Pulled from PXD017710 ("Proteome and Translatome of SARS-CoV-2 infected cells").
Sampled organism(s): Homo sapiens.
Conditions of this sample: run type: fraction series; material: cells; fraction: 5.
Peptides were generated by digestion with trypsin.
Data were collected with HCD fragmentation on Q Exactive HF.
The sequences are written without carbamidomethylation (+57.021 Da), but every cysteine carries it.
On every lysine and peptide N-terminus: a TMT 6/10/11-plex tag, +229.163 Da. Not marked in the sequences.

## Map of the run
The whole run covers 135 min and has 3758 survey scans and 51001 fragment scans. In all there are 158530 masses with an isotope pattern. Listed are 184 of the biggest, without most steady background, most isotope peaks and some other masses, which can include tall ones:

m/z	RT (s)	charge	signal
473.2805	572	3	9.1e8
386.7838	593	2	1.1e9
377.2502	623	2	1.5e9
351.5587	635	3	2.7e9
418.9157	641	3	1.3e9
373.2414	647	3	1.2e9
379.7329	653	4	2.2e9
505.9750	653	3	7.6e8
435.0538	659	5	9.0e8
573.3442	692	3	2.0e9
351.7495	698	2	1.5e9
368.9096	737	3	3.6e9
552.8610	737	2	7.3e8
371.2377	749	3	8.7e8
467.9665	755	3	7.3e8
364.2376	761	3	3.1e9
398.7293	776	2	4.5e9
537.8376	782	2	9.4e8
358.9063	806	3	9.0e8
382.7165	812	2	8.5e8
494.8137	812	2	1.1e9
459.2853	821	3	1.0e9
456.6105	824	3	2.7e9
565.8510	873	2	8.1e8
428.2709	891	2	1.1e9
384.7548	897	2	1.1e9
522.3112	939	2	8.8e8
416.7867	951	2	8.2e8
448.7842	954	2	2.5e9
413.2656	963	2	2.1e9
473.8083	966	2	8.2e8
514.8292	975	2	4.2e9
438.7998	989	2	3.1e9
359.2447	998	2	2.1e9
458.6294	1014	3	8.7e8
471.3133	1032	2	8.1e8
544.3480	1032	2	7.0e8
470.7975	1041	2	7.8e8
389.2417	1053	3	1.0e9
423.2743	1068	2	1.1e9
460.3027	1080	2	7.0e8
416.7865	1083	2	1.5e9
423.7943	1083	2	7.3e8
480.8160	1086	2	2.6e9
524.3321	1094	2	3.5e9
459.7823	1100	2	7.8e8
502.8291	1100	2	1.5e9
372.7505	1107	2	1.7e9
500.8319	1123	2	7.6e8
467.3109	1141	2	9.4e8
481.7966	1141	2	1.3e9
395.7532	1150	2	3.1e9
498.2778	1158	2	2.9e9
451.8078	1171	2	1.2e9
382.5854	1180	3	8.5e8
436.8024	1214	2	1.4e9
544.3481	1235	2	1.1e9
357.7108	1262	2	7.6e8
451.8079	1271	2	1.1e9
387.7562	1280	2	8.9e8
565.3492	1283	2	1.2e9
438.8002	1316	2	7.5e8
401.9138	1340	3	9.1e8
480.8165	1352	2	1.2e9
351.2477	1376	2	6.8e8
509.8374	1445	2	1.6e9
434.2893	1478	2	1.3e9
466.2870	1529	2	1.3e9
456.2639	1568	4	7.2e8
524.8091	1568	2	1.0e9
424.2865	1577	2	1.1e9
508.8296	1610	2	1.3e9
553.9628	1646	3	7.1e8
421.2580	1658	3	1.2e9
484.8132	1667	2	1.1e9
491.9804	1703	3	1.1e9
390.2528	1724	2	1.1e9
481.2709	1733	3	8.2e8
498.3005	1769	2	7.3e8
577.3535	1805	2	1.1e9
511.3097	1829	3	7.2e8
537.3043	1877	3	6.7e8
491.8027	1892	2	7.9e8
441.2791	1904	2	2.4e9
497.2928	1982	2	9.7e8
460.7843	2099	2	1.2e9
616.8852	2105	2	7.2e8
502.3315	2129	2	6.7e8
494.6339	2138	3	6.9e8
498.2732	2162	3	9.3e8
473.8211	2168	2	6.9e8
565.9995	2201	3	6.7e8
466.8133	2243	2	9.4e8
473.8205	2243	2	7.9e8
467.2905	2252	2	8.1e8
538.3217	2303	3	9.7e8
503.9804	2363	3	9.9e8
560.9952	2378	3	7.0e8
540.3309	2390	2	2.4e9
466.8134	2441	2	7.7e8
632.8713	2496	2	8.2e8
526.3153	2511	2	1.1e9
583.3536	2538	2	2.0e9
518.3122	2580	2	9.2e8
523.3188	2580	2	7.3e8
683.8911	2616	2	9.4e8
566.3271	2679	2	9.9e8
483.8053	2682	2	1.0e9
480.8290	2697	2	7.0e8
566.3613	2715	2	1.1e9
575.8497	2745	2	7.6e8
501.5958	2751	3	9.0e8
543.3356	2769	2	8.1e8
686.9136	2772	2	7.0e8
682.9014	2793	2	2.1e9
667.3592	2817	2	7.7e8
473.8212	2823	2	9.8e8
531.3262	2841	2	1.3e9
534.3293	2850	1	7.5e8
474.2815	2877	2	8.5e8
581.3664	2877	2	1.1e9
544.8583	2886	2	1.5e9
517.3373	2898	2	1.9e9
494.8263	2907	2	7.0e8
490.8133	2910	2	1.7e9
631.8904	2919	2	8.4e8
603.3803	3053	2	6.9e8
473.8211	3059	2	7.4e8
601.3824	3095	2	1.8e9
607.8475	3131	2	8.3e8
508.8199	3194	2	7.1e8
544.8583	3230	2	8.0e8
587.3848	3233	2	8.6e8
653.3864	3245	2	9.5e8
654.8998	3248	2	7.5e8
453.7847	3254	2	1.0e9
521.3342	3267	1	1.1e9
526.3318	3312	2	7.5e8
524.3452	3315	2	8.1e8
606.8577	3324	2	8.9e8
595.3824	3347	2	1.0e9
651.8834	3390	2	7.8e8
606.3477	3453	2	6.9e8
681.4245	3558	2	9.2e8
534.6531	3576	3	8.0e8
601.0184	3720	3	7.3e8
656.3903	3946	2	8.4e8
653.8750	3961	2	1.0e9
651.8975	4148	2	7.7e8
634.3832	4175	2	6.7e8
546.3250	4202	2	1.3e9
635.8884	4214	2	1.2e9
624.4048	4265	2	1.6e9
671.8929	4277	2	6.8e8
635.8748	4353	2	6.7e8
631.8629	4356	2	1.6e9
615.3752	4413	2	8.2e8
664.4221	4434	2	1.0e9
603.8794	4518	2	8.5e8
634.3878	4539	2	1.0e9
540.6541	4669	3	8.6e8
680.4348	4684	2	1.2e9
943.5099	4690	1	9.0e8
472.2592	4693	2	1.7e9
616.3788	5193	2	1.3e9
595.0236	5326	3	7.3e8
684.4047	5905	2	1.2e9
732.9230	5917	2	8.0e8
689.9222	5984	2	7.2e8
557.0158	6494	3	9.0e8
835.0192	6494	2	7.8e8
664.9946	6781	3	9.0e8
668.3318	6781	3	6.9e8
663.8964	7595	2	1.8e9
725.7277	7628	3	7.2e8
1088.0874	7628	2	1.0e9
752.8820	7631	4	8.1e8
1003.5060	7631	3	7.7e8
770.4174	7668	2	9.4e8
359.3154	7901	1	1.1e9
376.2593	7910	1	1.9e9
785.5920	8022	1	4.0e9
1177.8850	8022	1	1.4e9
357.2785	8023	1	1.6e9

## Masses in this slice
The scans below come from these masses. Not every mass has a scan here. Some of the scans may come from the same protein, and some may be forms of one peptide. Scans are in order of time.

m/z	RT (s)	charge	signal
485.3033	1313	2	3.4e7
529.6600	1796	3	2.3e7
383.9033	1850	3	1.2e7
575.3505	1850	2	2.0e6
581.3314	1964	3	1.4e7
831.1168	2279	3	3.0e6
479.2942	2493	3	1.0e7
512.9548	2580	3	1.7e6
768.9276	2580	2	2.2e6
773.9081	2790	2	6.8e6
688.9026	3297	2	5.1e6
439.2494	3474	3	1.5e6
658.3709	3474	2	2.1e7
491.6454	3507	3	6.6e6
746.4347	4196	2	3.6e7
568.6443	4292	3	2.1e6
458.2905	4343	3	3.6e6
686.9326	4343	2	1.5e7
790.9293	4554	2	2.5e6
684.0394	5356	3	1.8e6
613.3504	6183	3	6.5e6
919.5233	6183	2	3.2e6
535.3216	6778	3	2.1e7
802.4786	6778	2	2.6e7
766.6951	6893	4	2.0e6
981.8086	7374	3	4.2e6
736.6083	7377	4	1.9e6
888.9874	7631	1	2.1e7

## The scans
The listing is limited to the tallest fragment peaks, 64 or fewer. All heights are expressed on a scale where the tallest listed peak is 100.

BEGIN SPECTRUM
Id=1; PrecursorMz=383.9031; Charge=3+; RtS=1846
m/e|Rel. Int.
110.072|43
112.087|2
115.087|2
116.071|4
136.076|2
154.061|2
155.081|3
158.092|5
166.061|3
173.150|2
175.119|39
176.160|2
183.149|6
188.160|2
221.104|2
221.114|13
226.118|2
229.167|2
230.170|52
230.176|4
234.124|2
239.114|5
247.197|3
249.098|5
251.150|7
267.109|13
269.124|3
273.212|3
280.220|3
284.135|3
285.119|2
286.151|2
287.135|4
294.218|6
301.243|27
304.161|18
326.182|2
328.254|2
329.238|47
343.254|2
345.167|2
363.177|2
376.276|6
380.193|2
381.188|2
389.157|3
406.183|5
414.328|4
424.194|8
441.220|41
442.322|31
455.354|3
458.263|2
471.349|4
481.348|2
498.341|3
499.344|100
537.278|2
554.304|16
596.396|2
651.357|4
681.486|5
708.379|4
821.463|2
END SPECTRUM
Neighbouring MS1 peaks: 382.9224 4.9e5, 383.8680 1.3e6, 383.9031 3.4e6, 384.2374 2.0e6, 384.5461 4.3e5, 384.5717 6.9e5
Likeliest peptide: VLGPIHER
How sure: high
Protein: UDP-N-acetylglucosamine--dolichyl-phosphate N-acetylglucosaminephosphotransferase (DPAGT1, Q9H3H5)
Assignments: {"175.119": "y1", "304.161": "y2", "441.220": "y3", "221.114": "y3 2+", "554.304": "y4", "651.357": "y5", "326.182": "y5 2+", "708.379": "y6", "821.463": "y7", "329.238": "b1", "442.322": "b2", "499.344": "b3", "596.396": "b4", "158.092": "y1-NH3", "286.151": "y2-H2O", "287.135": "y2-NH3", "424.194": "y3-NH3", "537.278": "y4-NH3", "301.243": "a1", "414.328": "a2", "471.349": "a3", "155.081": "int GP", "239.114": "int HE-CO", "249.098": "int HE-H2O", "251.150": "int IH", "267.109": "int HE", "380.193": "int IHE", "110.072": "imm(H)", "112.087": "imm(R-NH3)", "230.170": "tag ion"}

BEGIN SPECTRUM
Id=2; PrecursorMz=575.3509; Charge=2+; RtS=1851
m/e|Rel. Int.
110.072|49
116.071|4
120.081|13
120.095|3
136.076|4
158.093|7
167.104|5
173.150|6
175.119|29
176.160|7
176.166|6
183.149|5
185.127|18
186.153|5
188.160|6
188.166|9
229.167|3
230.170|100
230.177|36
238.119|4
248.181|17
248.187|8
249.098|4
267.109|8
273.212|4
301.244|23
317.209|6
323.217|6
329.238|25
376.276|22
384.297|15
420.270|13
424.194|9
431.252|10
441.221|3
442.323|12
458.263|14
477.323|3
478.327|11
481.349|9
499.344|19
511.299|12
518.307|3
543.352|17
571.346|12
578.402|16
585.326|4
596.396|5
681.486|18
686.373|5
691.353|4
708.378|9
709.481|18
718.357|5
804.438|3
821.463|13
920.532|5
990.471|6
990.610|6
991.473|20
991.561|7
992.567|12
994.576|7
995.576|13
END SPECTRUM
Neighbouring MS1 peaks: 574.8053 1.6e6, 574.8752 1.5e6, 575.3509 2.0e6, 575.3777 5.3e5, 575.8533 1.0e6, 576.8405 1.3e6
The same neutral mass as scan 1, in a different charge state and at about the same time. The peaks in common include scan 1's b1, b2, b3, b4, y1, y3, y6 and y7.
Likeliest peptide: VLGPIHER
How sure: high
Protein: UDP-N-acetylglucosamine--dolichyl-phosphate N-acetylglucosaminephosphotransferase (DPAGT1, Q9H3H5)
Assignments: {"175.119": "y1", "441.221": "y3", "708.378": "y6", "821.463": "y7", "329.238": "b1", "442.323": "b2", "499.344": "b3", "596.396": "b4", "709.481": "b5", "158.093": "y1-NH3", "424.194": "y3-NH3", "691.353": "y6-NH3", "804.438": "y7-NH3", "301.244": "a1", "681.486": "a5", "110.072": "imm(H)", "230.170": "tag ion"}

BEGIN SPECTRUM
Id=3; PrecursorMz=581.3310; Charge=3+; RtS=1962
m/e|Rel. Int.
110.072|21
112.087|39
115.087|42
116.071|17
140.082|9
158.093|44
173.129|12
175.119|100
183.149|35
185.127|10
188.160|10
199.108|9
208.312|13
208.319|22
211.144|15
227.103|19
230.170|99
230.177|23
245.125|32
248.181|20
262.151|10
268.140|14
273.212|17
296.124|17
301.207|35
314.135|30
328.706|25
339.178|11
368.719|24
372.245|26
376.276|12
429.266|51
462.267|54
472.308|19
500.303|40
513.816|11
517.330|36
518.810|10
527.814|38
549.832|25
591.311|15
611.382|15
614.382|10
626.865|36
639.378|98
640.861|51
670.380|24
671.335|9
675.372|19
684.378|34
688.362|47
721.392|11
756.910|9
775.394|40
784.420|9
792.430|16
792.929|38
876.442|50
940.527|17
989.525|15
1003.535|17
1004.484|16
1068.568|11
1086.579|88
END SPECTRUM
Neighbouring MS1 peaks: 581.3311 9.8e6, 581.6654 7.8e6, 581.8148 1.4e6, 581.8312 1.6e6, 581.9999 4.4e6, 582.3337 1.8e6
Likeliest peptide: AAGARPLTSPESLSR
How sure: high
Protein: Large proline-rich protein BAG6 (BAG6, P46379)
Assignments: {"175.119": "y1", "262.151": "y2", "462.267": "y4", "591.311": "y5", "688.362": "y6", "775.394": "y7", "876.442": "y8", "989.525": "y9", "1086.579": "y10", "721.392": "y14 2+", "301.207": "b1", "372.245": "b2", "429.266": "b3", "500.303": "b4", "328.706": "b5 2+", "527.814": "b9 2+", "640.861": "b11 2+", "684.378": "b12 2+", "158.093": "y1-NH3", "245.125": "y2-NH3", "671.335": "y6-NH3", "1068.568": "y10-H2O", "639.378": "b5-NH3", "368.719": "b6-NH3 2+", "518.810": "b9-H2O 2+", "675.372": "b12-H2O 2+", "273.212": "a1", "472.308": "a4", "183.149": "int PL-CO", "199.108": "int PE-CO", "211.144": "int PL", "227.103": "int PE", "296.124": "int SPE-H2O", "314.135": "int SPE", "112.087": "imm(R-NH3)", "230.170": "tag ion"}

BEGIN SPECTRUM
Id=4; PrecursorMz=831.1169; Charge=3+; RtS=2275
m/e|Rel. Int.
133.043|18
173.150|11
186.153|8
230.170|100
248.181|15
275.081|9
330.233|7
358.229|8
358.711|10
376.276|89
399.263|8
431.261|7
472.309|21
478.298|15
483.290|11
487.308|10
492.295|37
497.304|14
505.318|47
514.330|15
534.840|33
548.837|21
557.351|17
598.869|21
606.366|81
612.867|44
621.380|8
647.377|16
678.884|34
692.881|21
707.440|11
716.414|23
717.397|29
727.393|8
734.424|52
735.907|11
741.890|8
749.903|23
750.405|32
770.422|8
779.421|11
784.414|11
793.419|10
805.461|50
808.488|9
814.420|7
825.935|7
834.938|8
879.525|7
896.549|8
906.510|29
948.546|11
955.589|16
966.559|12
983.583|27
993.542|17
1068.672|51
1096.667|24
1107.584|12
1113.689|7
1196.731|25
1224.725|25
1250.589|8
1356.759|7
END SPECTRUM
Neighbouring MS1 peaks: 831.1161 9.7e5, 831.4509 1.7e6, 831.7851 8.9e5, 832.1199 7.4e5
Likeliest peptide: QRPLTASLQCNSTAQTEK
How sure: high
Protein: CGG triplet repeat-binding protein 1 (CGGBP1, Q9UFW8)
Assignments: {"376.276": "y1", "505.318": "y2", "606.366": "y3", "734.424": "y4", "805.461": "y5", "906.510": "y6", "993.542": "y7", "1107.584": "y8", "358.229": "b1", "514.330": "b2", "896.549": "b6", "983.583": "b7", "492.295": "b7 2+", "1096.667": "b8", "548.837": "b8 2+", "1224.725": "b9", "612.867": "b9 2+", "692.881": "b10 2+", "749.903": "b11 2+", "793.419": "b12 2+", "487.308": "y2-H2O", "716.414": "y4-H2O", "717.397": "y4-NH3", "358.711": "y4-H2O 2+", "1250.589": "y9-NH3", "497.304": "b2-NH3", "707.440": "b4-NH3", "808.488": "b5-NH3", "879.525": "b6-NH3", "966.559": "b7-NH3", "483.290": "b7-H2O 2+", "784.414": "b12-H2O 2+", "834.938": "b13-H2O 2+", "330.233": "a1", "955.589": "a7", "1068.672": "a8", "1196.731": "a9", "275.081": "int CN", "133.043": "imm(C(cam))", "230.170": "tag ion", "750.405": "b11 2+ iso1"}

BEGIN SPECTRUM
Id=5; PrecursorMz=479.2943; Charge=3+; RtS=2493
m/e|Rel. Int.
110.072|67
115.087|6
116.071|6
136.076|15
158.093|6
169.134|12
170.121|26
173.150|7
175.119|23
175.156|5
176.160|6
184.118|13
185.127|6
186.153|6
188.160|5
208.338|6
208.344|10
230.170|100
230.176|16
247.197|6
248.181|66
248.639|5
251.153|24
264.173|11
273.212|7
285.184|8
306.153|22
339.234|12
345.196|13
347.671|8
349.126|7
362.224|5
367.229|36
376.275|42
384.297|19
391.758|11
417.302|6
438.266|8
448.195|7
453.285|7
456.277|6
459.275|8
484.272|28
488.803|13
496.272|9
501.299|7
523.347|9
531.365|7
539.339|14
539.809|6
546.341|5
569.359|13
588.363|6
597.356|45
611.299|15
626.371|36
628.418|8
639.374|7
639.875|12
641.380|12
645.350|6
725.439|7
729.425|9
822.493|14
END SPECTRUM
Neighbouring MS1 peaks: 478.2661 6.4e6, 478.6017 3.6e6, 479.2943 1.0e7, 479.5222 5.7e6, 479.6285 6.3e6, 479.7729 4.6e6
Likeliest peptide: DRIPVSYK
How sure: high
Protein: Mitochondrial inner membrane m-AAA protease component paraplegin (SPG7, Q9UQ90)
Assignments: {"376.275": "y1", "539.339": "y2", "626.371": "y3", "725.439": "y4", "822.493": "y5", "546.341": "y7 2+", "345.196": "b1", "501.299": "b2", "251.153": "b2 2+", "484.272": "b2-NH3", "597.356": "b3-NH3", "136.076": "imm(Y)", "230.170": "tag ion"}

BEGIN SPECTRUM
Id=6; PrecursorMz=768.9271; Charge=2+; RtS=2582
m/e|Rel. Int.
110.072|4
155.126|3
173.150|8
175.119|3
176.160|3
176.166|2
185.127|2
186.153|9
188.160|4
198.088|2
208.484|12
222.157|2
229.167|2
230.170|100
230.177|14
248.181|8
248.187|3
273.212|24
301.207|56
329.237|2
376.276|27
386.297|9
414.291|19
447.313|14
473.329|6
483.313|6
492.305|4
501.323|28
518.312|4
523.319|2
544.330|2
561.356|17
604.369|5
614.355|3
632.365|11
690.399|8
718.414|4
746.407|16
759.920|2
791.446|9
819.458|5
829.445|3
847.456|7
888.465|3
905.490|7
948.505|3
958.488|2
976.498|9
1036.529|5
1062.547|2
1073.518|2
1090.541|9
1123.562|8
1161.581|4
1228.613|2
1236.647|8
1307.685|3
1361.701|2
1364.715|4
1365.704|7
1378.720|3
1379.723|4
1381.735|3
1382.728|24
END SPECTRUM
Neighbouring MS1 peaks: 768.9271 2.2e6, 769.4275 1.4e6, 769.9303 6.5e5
Likeliest peptide: ALSMNTENAK
How sure: high
Protein: Isoform 3 of Sodium bicarbonate cotransporter 3 (SLC4A7, Q9Y6M7-3) (or a close relative)
Assignments: {"376.276": "y1", "447.313": "y2", "561.356": "y3", "690.399": "y4", "791.446": "y5", "905.490": "y6", "1036.529": "y7", "1123.562": "y8", "1236.647": "y9", "301.207": "b1", "414.291": "b2", "501.323": "b3", "632.365": "b4", "746.407": "b5", "847.456": "b6", "976.498": "b7", "1090.541": "b8", "1161.581": "b9", "544.330": "y3-NH3", "888.465": "y6-NH3", "483.313": "b3-H2O", "614.355": "b4-H2O", "829.445": "b6-H2O", "958.488": "b7-H2O", "1073.518": "b8-NH3", "273.212": "a1", "386.297": "a2", "473.329": "a3", "604.369": "a4", "718.414": "a5", "819.458": "a6", "948.505": "a7", "1062.547": "a8", "759.920": "parent-H2O 2+", "230.170": "tag ion"}

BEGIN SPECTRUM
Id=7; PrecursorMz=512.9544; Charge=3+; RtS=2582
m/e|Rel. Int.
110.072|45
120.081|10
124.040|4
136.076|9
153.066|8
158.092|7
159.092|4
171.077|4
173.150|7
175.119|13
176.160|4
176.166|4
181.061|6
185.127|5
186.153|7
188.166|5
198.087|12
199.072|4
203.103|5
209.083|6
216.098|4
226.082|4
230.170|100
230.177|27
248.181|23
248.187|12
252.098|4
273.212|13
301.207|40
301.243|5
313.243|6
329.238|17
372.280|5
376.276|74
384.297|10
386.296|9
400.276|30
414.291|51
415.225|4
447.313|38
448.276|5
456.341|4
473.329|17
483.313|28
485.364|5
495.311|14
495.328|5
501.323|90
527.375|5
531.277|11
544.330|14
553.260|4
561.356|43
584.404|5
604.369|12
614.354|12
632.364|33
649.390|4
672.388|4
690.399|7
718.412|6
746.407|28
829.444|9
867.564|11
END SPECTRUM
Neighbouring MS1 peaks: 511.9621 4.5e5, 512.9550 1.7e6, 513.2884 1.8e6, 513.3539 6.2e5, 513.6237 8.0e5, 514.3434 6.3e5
The same neutral mass as scan 6, in a different charge state and at about the same time. The peaks in common include that scan's b2, b3, b4, b5, y1, y2, y3 and y4.
Likeliest peptide: ALSMNTENAK
How sure: high
Protein: Isoform 3 of Sodium bicarbonate cotransporter 3 (SLC4A7, Q9Y6M7-3) (or a close relative)
Assignments: {"376.276": "y1", "447.313": "y2", "561.356": "y3", "690.399": "y4", "301.207": "b1", "414.291": "b2", "501.323": "b3", "632.364": "b4", "746.407": "b5", "544.330": "y3-NH3", "672.388": "y4-H2O", "483.313": "b3-H2O", "614.354": "b4-H2O", "829.444": "b6-H2O", "273.212": "a1", "386.296": "a2", "473.329": "a3", "604.369": "a4", "718.412": "a5", "198.087": "int NT-H2O", "216.098": "int NT", "230.170": "tag ion"}

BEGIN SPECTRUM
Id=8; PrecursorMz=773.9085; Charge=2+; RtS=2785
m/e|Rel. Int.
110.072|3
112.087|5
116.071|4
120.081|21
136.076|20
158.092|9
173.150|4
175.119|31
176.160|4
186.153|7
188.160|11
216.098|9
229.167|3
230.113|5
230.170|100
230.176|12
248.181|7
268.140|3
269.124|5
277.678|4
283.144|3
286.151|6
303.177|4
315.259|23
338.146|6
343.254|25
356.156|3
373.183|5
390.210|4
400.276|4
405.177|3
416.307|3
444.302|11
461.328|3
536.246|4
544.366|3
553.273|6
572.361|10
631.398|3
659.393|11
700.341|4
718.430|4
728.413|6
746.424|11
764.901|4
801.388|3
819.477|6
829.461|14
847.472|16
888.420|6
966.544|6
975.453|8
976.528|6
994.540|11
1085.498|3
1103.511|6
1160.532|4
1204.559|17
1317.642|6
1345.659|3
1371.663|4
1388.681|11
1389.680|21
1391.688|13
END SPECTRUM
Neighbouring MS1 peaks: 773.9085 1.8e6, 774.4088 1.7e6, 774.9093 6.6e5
Likeliest peptide: LTQSSTFYSQR
How sure: high
Protein: Mitochondrial inner membrane m-AAA protease component paraplegin (SPG7, Q9UQ90)
Assignments: {"175.119": "y1", "303.177": "y2", "390.210": "y3", "553.273": "y4", "700.341": "y5", "801.388": "y6", "888.420": "y7", "975.453": "y8", "1103.511": "y9", "1204.559": "y10", "343.254": "b1", "444.302": "b2", "572.361": "b3", "659.393": "b4", "746.424": "b5", "847.472": "b6", "994.540": "b7", "158.092": "y1-NH3", "286.151": "y2-NH3", "373.183": "y3-NH3", "536.246": "y4-NH3", "1085.498": "y9-H2O", "728.413": "b5-H2O", "829.461": "b6-H2O", "976.528": "b7-H2O", "315.259": "a1", "416.307": "a2", "544.366": "a3", "631.398": "a4", "718.430": "a5", "819.477": "a6", "966.544": "a7", "764.901": "parent-H2O 2+", "216.098": "int QS", "230.113": "int TQ", "112.087": "imm(R-NH3)", "120.081": "imm(F)", "136.076": "imm(Y)", "230.170": "tag ion"}

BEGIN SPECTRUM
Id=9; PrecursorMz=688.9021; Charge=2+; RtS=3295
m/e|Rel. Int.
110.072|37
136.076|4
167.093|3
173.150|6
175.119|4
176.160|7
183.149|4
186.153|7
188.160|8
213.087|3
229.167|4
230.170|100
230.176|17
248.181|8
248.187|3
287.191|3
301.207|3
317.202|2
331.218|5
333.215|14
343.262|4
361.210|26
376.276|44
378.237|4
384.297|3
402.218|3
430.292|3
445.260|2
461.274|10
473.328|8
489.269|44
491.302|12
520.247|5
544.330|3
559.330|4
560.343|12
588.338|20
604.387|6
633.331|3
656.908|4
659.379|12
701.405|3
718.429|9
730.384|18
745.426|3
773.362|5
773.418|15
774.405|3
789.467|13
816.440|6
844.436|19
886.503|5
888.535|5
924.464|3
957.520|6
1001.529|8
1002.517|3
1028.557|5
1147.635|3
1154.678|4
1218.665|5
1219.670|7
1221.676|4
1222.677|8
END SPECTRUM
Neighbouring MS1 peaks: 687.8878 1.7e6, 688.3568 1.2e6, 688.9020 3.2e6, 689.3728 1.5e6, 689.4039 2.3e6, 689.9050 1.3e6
Likeliest peptide: MQVANIDK
How sure: high
Protein: Mitochondrial inner membrane m-AAA protease component paraplegin (SPG7, Q9UQ90)
Assignments: {"376.276": "y1", "491.302": "y2", "604.387": "y3", "718.429": "y4", "789.467": "y5", "888.535": "y6", "361.210": "b1", "489.269": "b2", "588.338": "b3", "659.379": "b4", "773.418": "b5", "886.503": "b6", "1001.529": "b7", "701.405": "y4-NH3", "333.215": "a1", "461.274": "a2", "560.343": "a3", "745.426": "a5", "230.170": "tag ion"}

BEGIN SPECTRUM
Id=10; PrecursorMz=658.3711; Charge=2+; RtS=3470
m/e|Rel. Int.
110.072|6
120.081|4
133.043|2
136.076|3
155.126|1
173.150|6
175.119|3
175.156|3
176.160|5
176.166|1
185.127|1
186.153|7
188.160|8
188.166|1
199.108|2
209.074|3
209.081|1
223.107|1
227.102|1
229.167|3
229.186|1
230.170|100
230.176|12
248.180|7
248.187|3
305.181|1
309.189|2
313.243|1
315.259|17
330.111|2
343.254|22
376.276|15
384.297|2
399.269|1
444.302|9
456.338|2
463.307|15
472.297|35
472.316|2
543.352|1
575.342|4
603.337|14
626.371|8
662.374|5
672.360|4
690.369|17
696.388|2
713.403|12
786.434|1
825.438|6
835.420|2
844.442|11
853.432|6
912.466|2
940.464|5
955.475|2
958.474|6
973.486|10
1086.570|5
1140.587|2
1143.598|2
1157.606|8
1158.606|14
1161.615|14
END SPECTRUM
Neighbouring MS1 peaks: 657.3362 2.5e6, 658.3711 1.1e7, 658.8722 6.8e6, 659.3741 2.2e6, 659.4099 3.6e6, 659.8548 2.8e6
Likeliest peptide: LEMSYSK
How sure: high
Protein: UDP-N-acetylglucosamine--dolichyl-phosphate N-acetylglucosaminephosphotransferase (DPAGT1, Q9H3H5)
Assignments: {"376.276": "y1", "463.307": "y2", "626.371": "y3", "713.403": "y4", "844.442": "y5", "973.486": "y6", "343.254": "b1", "472.297": "b2", "603.337": "b3", "690.369": "b4", "853.432": "b5", "940.464": "b6", "955.475": "y6-H2O", "672.360": "b4-H2O", "835.420": "b5-H2O", "315.259": "a1", "444.302": "a2", "575.342": "a3", "662.374": "a4", "825.438": "a5", "912.466": "a6", "136.076": "imm(Y)", "230.170": "tag ion"}

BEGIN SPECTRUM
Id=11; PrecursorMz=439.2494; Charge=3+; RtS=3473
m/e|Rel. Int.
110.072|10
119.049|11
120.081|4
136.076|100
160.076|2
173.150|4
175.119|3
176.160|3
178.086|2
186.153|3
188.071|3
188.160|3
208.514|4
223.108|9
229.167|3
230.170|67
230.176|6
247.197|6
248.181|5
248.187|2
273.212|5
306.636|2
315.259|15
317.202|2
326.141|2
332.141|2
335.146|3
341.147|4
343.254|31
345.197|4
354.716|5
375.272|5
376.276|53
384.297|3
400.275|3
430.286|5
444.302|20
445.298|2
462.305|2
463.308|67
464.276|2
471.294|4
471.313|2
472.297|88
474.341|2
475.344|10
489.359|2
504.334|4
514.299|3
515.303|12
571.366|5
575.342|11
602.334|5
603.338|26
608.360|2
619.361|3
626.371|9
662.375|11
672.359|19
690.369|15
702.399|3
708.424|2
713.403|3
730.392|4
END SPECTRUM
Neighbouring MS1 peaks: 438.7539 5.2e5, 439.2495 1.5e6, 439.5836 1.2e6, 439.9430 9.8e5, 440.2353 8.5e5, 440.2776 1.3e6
Same neutral mass as scan 10, in a different charge state and at about the same time. The peaks in common include scan 10's b1, b2, b3, b4, y1, y2, y3 and y4.
Likeliest peptide: LEMSYSK
How sure: high
Protein: UDP-N-acetylglucosamine--dolichyl-phosphate N-acetylglucosaminephosphotransferase (DPAGT1, Q9H3H5)
Assignments: {"376.276": "y1", "463.308": "y2", "626.371": "y3", "713.403": "y4", "343.254": "b1", "472.297": "b2", "603.338": "b3", "690.369": "b4", "445.298": "y2-H2O", "608.360": "y3-H2O", "672.359": "b4-H2O", "315.259": "a1", "444.302": "a2", "575.342": "a3", "662.375": "a4", "136.076": "imm(Y)", "230.170": "tag ion"}

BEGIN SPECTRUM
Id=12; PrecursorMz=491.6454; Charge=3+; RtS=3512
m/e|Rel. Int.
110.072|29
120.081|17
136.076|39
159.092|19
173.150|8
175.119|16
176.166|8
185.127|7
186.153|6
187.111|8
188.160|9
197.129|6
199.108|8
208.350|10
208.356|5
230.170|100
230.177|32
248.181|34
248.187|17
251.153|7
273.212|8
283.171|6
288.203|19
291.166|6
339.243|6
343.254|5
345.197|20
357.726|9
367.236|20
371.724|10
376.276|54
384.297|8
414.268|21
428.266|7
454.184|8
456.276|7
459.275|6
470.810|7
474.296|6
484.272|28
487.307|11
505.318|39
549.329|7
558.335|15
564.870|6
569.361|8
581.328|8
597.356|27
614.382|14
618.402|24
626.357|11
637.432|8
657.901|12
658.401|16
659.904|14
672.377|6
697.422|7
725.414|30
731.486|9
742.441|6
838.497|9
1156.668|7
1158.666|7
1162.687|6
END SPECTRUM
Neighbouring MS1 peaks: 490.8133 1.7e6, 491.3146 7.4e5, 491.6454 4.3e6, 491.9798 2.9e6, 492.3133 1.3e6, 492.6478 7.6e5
Likeliest peptide: DRLQLLEK
How sure: high
Protein: Spastin (SPAST, Q9UBP0)
Assignments: {"376.276": "y1", "505.318": "y2", "618.402": "y3", "731.486": "y4", "564.870": "y7 2+", "345.197": "b1", "251.153": "b2 2+", "614.382": "b3", "742.441": "b4", "371.724": "b4 2+", "428.266": "b5 2+", "549.329": "b7 2+", "487.307": "y2-H2O", "484.272": "b2-NH3", "597.356": "b3-NH3", "725.414": "b4-NH3", "838.497": "b5-NH3", "230.170": "tag ion"}

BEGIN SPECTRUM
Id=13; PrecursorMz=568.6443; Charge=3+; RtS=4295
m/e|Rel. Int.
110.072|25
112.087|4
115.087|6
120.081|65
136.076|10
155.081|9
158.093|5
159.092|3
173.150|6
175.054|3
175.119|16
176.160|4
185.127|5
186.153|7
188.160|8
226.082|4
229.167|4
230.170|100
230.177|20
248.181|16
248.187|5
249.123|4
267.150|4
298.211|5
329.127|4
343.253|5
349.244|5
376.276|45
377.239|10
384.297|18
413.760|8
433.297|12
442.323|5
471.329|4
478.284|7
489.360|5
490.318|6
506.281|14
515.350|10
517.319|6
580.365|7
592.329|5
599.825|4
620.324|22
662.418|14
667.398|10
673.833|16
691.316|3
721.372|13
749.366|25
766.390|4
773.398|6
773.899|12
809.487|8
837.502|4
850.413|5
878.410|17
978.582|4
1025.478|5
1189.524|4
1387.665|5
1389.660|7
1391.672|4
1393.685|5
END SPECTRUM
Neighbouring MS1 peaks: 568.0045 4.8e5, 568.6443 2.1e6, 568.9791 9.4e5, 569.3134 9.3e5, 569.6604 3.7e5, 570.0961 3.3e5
Likeliest peptide: FENEEFFRK
How sure: high
Protein: Core-binding factor subunit beta (CBFB, Q13951)
Assignments: {"376.276": "y1", "413.760": "y4 2+", "478.284": "y5 2+", "599.825": "y7 2+", "377.239": "b1", "506.281": "b2", "620.324": "b3", "749.366": "b4", "878.410": "b5", "1025.478": "b6", "515.350": "y2-NH3", "662.418": "y3-NH3", "809.487": "y4-NH3", "349.244": "a1", "592.329": "a3", "721.372": "a4", "850.413": "a5", "112.087": "imm(R-NH3)", "120.081": "imm(F)", "230.170": "tag ion"}

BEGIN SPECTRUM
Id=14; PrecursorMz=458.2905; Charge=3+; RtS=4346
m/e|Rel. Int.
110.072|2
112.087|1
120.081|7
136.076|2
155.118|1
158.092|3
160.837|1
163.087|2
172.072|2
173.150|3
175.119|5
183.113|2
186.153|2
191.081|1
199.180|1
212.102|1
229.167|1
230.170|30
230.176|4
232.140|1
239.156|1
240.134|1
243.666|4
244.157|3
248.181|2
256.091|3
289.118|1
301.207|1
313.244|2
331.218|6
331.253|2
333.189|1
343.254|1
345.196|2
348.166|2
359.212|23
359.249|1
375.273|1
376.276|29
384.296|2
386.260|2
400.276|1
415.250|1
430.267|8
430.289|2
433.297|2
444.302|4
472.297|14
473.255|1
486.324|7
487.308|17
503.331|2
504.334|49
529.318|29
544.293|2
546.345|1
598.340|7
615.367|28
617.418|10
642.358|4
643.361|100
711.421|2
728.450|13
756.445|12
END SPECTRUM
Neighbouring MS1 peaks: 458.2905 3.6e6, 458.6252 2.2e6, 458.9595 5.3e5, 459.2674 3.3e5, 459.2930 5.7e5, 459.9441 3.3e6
Likeliest peptide: ELGNIIQK
How sure: high
Protein: Methionine aminopeptidase 1 (METAP1, P53582)
Assignments: {"376.276": "y1", "504.334": "y2", "617.418": "y3", "359.212": "b1", "472.297": "b2", "529.318": "b3", "643.361": "b4", "756.445": "b5", "359.249": "y1-NH3", "486.324": "y2-H2O", "487.308": "y2-NH3", "244.157": "y2-NH3 2+", "331.218": "a1", "444.302": "a2", "615.367": "a4", "728.450": "a5", "172.072": "int GN", "230.170": "tag ion"}

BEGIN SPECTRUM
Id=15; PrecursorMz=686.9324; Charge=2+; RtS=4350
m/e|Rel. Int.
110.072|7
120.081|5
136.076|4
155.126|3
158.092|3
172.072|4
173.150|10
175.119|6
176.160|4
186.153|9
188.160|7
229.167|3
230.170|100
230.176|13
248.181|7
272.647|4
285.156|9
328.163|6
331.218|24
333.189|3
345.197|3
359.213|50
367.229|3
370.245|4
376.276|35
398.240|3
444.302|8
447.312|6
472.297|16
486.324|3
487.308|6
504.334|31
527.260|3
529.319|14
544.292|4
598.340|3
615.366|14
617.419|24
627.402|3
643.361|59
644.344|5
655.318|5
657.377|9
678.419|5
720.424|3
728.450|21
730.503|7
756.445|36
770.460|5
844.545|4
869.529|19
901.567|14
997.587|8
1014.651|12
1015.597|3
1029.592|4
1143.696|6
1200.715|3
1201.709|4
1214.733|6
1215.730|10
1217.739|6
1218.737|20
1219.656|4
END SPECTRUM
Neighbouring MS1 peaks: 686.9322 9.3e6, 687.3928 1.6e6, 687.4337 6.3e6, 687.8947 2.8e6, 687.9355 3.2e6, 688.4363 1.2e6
The same neutral mass as scan 14, in a different charge state and at about the same time. Recurring here: scan 14's b1, b2, b3, b4, b5, y1, y2 and y3.
Likeliest peptide: ELGNIIQK
How sure: high
Protein: Methionine aminopeptidase 1 (METAP1, P53582)
Assignments: {"376.276": "y1", "504.334": "y2", "617.419": "y3", "730.503": "y4", "844.545": "y5", "901.567": "y6", "1014.651": "y7", "359.213": "b1", "472.297": "b2", "529.319": "b3", "643.361": "b4", "756.445": "b5", "869.529": "b6", "997.587": "b7", "486.324": "y2-H2O", "487.308": "y2-NH3", "331.218": "a1", "444.302": "a2", "615.366": "a4", "728.450": "a5", "678.419": "parent-NH3 2+", "172.072": "int GN", "285.156": "int LGN", "398.240": "int LGNI", "230.170": "tag ion"}

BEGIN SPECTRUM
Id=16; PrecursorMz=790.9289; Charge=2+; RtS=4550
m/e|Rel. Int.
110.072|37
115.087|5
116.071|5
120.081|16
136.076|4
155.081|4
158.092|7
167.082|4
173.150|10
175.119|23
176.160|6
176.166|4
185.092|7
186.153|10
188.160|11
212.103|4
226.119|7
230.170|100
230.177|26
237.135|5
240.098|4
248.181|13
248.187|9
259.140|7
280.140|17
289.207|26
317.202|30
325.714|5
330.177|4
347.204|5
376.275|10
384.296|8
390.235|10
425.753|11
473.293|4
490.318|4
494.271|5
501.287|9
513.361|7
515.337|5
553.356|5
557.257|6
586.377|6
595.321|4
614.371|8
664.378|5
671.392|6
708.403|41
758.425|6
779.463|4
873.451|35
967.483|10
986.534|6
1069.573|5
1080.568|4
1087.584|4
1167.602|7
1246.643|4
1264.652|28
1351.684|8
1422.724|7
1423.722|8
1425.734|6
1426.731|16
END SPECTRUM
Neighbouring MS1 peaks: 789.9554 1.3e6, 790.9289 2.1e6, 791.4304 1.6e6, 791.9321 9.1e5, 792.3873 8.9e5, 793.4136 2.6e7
Likeliest peptide: SPSLGSDLTFATR
How sure: high
Protein: Beta-2-syntrophin (SNTB2, Q13425)
Assignments: {"175.119": "y1", "347.204": "y3", "494.271": "y4", "595.321": "y5", "708.403": "y6", "967.483": "y9", "1080.568": "y10", "1167.602": "y11", "1264.652": "y12", "317.202": "b1", "501.287": "b3", "614.371": "b4", "671.392": "b5", "758.425": "b6", "873.451": "b7", "986.534": "b8", "1087.584": "b9", "158.092": "y1-NH3", "259.140": "y2-NH3", "330.177": "y3-NH3", "1246.643": "y12-H2O", "1069.573": "b9-H2O", "289.207": "a1", "473.293": "a3", "586.377": "a4", "167.082": "int PS-H2O", "185.092": "int PS", "557.257": "int PSLGSD", "120.081": "imm(F)", "230.170": "tag ion"}

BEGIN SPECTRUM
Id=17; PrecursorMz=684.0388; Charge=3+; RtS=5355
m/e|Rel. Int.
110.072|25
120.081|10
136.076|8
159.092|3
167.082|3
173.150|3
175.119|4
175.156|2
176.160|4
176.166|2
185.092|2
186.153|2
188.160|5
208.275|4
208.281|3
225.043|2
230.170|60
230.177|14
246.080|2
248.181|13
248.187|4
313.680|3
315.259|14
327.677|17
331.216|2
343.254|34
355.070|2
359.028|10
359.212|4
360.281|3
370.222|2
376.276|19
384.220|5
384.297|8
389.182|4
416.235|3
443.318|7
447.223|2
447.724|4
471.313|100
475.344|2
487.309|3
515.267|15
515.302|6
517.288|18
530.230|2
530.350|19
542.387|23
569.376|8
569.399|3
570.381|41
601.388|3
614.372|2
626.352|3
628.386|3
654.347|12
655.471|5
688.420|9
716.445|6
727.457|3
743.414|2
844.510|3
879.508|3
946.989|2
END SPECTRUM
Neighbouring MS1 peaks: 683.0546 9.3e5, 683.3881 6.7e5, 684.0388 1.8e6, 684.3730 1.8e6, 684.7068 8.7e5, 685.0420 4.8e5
Likeliest peptide: none found

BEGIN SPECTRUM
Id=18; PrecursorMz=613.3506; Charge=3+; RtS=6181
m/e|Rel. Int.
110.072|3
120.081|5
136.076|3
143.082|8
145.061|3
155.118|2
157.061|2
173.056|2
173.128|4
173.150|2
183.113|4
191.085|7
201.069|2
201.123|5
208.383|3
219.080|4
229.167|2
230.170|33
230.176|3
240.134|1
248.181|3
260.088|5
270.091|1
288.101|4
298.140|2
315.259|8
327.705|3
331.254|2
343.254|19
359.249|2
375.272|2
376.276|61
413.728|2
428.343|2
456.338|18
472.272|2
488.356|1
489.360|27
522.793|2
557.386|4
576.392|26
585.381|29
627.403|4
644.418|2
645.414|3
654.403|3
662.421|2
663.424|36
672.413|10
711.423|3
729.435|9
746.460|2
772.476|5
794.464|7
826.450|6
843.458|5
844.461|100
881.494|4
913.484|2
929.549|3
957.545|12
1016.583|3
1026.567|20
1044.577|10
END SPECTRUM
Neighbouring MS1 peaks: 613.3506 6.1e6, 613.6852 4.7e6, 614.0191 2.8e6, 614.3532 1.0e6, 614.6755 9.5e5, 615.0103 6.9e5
Likeliest peptide: LLESGDLSMSSIK
How sure: high
Protein: AP-3 complex subunit delta-1 (AP3D1, O14617)
Assignments: {"376.276": "y1", "489.360": "y2", "576.392": "y3", "663.424": "y4", "794.464": "y5", "881.494": "y6", "343.254": "b1", "456.338": "b2", "585.381": "b3", "672.413": "b4", "729.435": "b5", "844.461": "b6", "957.545": "b7", "1044.577": "b8", "359.249": "y1-NH3", "645.414": "y4-H2O", "654.403": "b4-H2O", "711.423": "b5-H2O", "826.450": "b6-H2O", "1026.567": "b8-H2O", "315.259": "a1", "428.343": "a2", "557.386": "a3", "644.418": "a4", "929.549": "a7", "1016.583": "a8", "145.061": "int SG", "173.056": "int GD", "173.128": "int LS-CO", "183.113": "int LS-H2O", "191.085": "int SM-CO", "201.069": "int SM-H2O", "201.123": "int LS", "219.080": "int SM", "260.088": "int SGD", "230.170": "tag ion"}

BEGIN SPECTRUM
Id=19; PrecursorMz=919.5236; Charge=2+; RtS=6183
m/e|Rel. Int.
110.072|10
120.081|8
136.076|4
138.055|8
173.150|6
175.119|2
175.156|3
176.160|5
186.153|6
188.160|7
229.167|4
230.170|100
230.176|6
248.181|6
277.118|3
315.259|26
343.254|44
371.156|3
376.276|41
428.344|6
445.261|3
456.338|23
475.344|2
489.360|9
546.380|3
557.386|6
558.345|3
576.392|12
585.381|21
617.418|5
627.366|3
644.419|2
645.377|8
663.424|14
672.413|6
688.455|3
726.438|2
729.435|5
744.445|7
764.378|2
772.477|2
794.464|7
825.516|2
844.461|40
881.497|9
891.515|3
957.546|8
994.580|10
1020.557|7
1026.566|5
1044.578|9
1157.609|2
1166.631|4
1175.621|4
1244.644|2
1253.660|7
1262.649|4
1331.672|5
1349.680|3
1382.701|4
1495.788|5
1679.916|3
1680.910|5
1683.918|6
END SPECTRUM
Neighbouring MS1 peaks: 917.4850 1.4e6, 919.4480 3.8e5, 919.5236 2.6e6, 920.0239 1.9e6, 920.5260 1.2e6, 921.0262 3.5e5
Same neutral mass as scan 18, at another charge and at about the same time. The peaks in common include that scan's b7, b8, y1, y2, y3, y4, y5 and y6.
Likeliest peptide: LLESGDLSMSSIK
How sure: high
Protein: AP-3 complex subunit delta-1 (AP3D1, O14617)
Assignments: {"376.276": "y1", "489.360": "y2", "576.392": "y3", "663.424": "y4", "794.464": "y5", "881.497": "y6", "994.580": "y7", "1166.631": "y9", "1253.660": "y10", "1382.701": "y11", "1495.788": "y12", "343.254": "b1", "456.338": "b2", "585.381": "b3", "672.413": "b4", "729.435": "b5", "844.461": "b6", "957.546": "b7", "1044.578": "b8", "1175.621": "b9", "1262.649": "b10", "1349.680": "b11", "1026.566": "b8-H2O", "1157.609": "b9-H2O", "1244.644": "b10-H2O", "1331.672": "b11-H2O", "315.259": "a1", "428.344": "a2", "557.386": "a3", "644.419": "a4", "230.170": "tag ion"}

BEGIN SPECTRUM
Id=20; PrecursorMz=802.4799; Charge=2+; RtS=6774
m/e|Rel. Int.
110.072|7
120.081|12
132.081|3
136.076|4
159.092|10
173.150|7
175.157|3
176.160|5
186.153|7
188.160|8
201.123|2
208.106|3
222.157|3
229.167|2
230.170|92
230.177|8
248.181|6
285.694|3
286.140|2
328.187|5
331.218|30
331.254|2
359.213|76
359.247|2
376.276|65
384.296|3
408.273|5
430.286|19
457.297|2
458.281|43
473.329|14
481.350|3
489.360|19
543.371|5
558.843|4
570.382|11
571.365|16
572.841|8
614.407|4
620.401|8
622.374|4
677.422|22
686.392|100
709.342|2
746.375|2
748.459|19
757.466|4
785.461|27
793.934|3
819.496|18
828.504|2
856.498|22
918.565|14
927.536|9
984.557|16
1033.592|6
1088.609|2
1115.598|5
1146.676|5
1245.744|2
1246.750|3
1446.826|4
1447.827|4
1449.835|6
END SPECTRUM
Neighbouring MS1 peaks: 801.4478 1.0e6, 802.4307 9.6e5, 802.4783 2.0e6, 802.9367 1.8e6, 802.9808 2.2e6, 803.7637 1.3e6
Likeliest peptide: EVLDVAAGMIK
How sure: high
Protein: Methionine aminopeptidase 1 (METAP1, P53582)
Assignments: {"376.276": "y1", "489.360": "y2", "620.401": "y3", "677.422": "y4", "748.459": "y5", "819.496": "y6", "918.565": "y7", "1033.592": "y8", "1146.676": "y9", "1245.744": "y10", "359.213": "b1", "458.281": "b2", "571.365": "b3", "686.392": "b4", "785.461": "b5", "856.498": "b6", "927.536": "b7", "984.557": "b8", "1115.598": "b9", "359.247": "y1-NH3", "331.218": "a1", "430.286": "a2", "543.371": "a3", "757.466": "a5", "828.504": "a6", "286.140": "int DVA", "328.187": "int VLD", "230.170": "tag ion", "1246.750": "y10 iso1"}

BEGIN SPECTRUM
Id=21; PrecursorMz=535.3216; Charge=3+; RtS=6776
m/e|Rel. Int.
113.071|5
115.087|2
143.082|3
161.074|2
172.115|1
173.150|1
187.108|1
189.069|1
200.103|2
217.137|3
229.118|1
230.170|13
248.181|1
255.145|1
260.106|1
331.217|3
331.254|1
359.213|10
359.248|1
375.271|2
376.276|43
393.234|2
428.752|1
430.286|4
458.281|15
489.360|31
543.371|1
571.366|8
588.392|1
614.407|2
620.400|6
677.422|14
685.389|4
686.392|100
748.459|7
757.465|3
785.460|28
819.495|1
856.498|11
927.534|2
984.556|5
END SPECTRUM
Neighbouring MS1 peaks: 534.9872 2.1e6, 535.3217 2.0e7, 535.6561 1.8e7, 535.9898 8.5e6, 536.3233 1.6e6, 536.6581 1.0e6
Same neutral mass as scan 20, at another charge and at about the same time. Recurring here: that scan's b7, b8, y1, y2, y3, y4, y5 and y6.
Likeliest peptide: EVLDVAAGMIK
How sure: high
Protein: Methionine aminopeptidase 1 (METAP1, P53582)
Assignments: {"376.276": "y1", "489.360": "y2", "620.400": "y3", "677.422": "y4", "748.459": "y5", "819.495": "y6", "359.213": "b1", "458.281": "b2", "571.366": "b3", "686.392": "b4", "785.460": "b5", "856.498": "b6", "927.534": "b7", "984.556": "b8", "359.248": "y1-NH3", "331.217": "a1", "430.286": "a2", "543.371": "a3", "757.465": "a5", "115.087": "int AA-CO", "143.082": "int AA", "161.074": "int GM-CO", "189.069": "int GM", "200.103": "int AAG", "229.118": "int LD", "260.106": "int AGM", "230.170": "tag ion"}

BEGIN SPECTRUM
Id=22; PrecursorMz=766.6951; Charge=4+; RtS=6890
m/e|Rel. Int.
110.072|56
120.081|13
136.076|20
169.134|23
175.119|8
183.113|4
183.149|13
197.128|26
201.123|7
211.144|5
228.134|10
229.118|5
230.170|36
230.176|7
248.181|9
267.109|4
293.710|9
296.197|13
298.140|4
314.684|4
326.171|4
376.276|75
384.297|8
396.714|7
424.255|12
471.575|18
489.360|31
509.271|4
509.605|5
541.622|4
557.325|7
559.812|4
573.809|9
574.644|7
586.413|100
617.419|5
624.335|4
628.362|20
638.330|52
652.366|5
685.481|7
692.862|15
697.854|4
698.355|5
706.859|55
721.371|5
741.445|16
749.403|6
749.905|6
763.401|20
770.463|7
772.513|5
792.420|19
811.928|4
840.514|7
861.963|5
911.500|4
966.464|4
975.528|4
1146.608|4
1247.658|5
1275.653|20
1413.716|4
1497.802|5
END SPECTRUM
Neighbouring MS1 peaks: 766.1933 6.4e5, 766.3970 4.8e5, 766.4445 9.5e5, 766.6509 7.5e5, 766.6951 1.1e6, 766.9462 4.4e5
Likeliest peptide: RYQDTPGVEHIPVVQIDLSVPLK selected as M+2
How sure: high
Protein: AP-3 complex subunit delta-1 (AP3D1, O14617)
Assignments: {"376.276": "y1", "489.360": "y2", "586.413": "y3", "293.710": "y3 2+", "685.481": "y4", "772.513": "y5", "792.420": "b4", "396.714": "b4 2+", "1146.608": "b8", "573.809": "b8 2+", "1275.653": "b9", "638.330": "b9 2+", "706.859": "b10 2+", "471.575": "b10 3+", "763.401": "b11 2+", "509.271": "b11 3+", "811.928": "b12 2+", "541.622": "b12 3+", "574.644": "b13 3+", "697.854": "b10-H2O 2+", "1247.658": "a9", "169.134": "int PV-CO", "183.113": "int LS-H2O", "183.149": "int IP-CO", "197.128": "int PV", "201.123": "int LS", "211.144": "int IP", "228.134": "int VQ", "229.118": "int VE", "267.109": "int EH", "296.197": "int PVV", "424.255": "int PVVQ", "652.366": "int PVVQID", "110.072": "imm(H)", "136.076": "imm(Y)", "230.170": "tag ion", "509.605": "b11 3+ iso1", "698.355": "b10-H2O 2+ iso1"}

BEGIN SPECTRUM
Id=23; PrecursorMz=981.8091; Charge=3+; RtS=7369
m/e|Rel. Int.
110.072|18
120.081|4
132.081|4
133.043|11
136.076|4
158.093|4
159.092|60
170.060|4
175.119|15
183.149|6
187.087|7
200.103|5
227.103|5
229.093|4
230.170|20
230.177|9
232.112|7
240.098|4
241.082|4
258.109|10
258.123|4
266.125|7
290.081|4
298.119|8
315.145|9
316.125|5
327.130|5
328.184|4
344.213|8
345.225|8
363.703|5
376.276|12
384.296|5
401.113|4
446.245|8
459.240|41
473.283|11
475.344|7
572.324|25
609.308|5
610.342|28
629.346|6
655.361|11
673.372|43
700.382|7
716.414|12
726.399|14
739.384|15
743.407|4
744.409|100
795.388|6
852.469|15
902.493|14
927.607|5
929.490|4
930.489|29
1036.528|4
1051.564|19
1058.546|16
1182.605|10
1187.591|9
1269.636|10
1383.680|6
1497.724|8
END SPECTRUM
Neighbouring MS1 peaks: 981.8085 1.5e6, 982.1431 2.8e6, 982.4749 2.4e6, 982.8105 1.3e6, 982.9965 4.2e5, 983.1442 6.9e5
Likeliest peptide: NDITAWQECVNNSMAQLEHQAVR
How sure: high
Protein: Pre-mRNA-splicing factor SPF27 (BCAS2, O75934)
Assignments: {"175.119": "y1", "345.225": "y3", "473.283": "y4", "610.342": "y5", "739.384": "y6", "852.469": "y7", "1051.564": "y9", "1182.605": "y10", "1269.636": "y11", "1383.680": "y12", "1497.724": "y13", "344.213": "b1", "459.240": "b2", "572.324": "b3", "673.372": "b4", "744.409": "b5", "930.489": "b6", "1058.546": "b7", "1187.591": "b8", "158.093": "y1-NH3", "655.361": "b4-H2O", "726.399": "b5-H2O", "716.414": "a5", "902.493": "a6", "200.103": "int AQ", "229.093": "int NN", "240.098": "int QE-H2O", "258.109": "int QE", "258.123": "int AW", "266.125": "int HQ", "290.081": "int EC", "315.145": "int WQ", "316.125": "int NNS", "110.072": "imm(H)", "133.043": "imm(C(cam))", "159.092": "imm(W)", "230.170": "tag ion"}

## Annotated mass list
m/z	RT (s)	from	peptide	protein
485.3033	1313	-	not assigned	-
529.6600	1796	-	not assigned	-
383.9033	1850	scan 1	VLGPIHER	DPAGT1
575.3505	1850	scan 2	VLGPIHER	DPAGT1
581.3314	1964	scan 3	AAGARPLTSPESLSR	BAG6
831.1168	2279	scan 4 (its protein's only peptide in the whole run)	QRPLTASLQCNSTAQTEK	CGGBP1 (rests on one peptide)
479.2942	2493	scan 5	DRIPVSYK	SPG7
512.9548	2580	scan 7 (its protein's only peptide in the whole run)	ALSMNTENAK	SLC4A7 (or a close relative) (rests on one peptide)
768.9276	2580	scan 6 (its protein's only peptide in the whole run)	ALSMNTENAK	SLC4A7 (or a close relative) (rests on one peptide)
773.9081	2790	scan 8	LTQSSTFYSQR	SPG7
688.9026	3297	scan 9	MQVANIDK	SPG7
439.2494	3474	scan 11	LEMSYSK	DPAGT1
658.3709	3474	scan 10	LEMSYSK	DPAGT1
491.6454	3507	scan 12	DRLQLLEK	SPAST
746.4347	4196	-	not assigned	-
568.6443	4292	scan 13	FENEEFFRK	CBFB
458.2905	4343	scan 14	ELGNIIQK	METAP1
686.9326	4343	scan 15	ELGNIIQK	METAP1
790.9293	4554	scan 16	SPSLGSDLTFATR	SNTB2
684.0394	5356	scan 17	not assigned	-
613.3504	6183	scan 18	LLESGDLSMSSIK	AP3D1
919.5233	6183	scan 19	LLESGDLSMSSIK	AP3D1
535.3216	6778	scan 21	EVLDVAAGMIK	METAP1
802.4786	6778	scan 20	EVLDVAAGMIK	METAP1
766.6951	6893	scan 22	RYQDTPGVEHIPVVQIDLSVPLK selected as M+2	AP3D1
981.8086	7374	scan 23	NDITAWQECVNNSMAQLEHQAVR	BCAS2
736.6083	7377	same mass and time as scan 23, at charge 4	NDITAWQECVNNSMAQLEHQAVR	BCAS2
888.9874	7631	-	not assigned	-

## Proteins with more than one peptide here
- Scans 1, 2, 10 and 11: 2 peptides of UDP-N-acetylglucosamine--dolichyl-phosphate N-acetylglucosaminephosphotransferase (DPAGT1, Q9H3H5). These scans cover residues 314-320 and 370-377 of its 408 residues.
- Scans 5, 8 and 9: 3 peptides of Mitochondrial inner membrane m-AAA protease component paraplegin (SPG7, Q9UQ90). These scans cover residues 214-221, 239-246 and 498-508 of its 795 residues.
- Scans 14, 15, 20 and 21: 2 peptides of Methionine aminopeptidase 1 (METAP1, P53582). These scans cover residues 148-158 and 271-278 of its 386 residues.
- Scans 18, 19 and 22: 2 peptides of AP-3 complex subunit delta-1 (AP3D1, O14617). These scans cover residues 692-714 and 1061-1073 of its 1153 residues.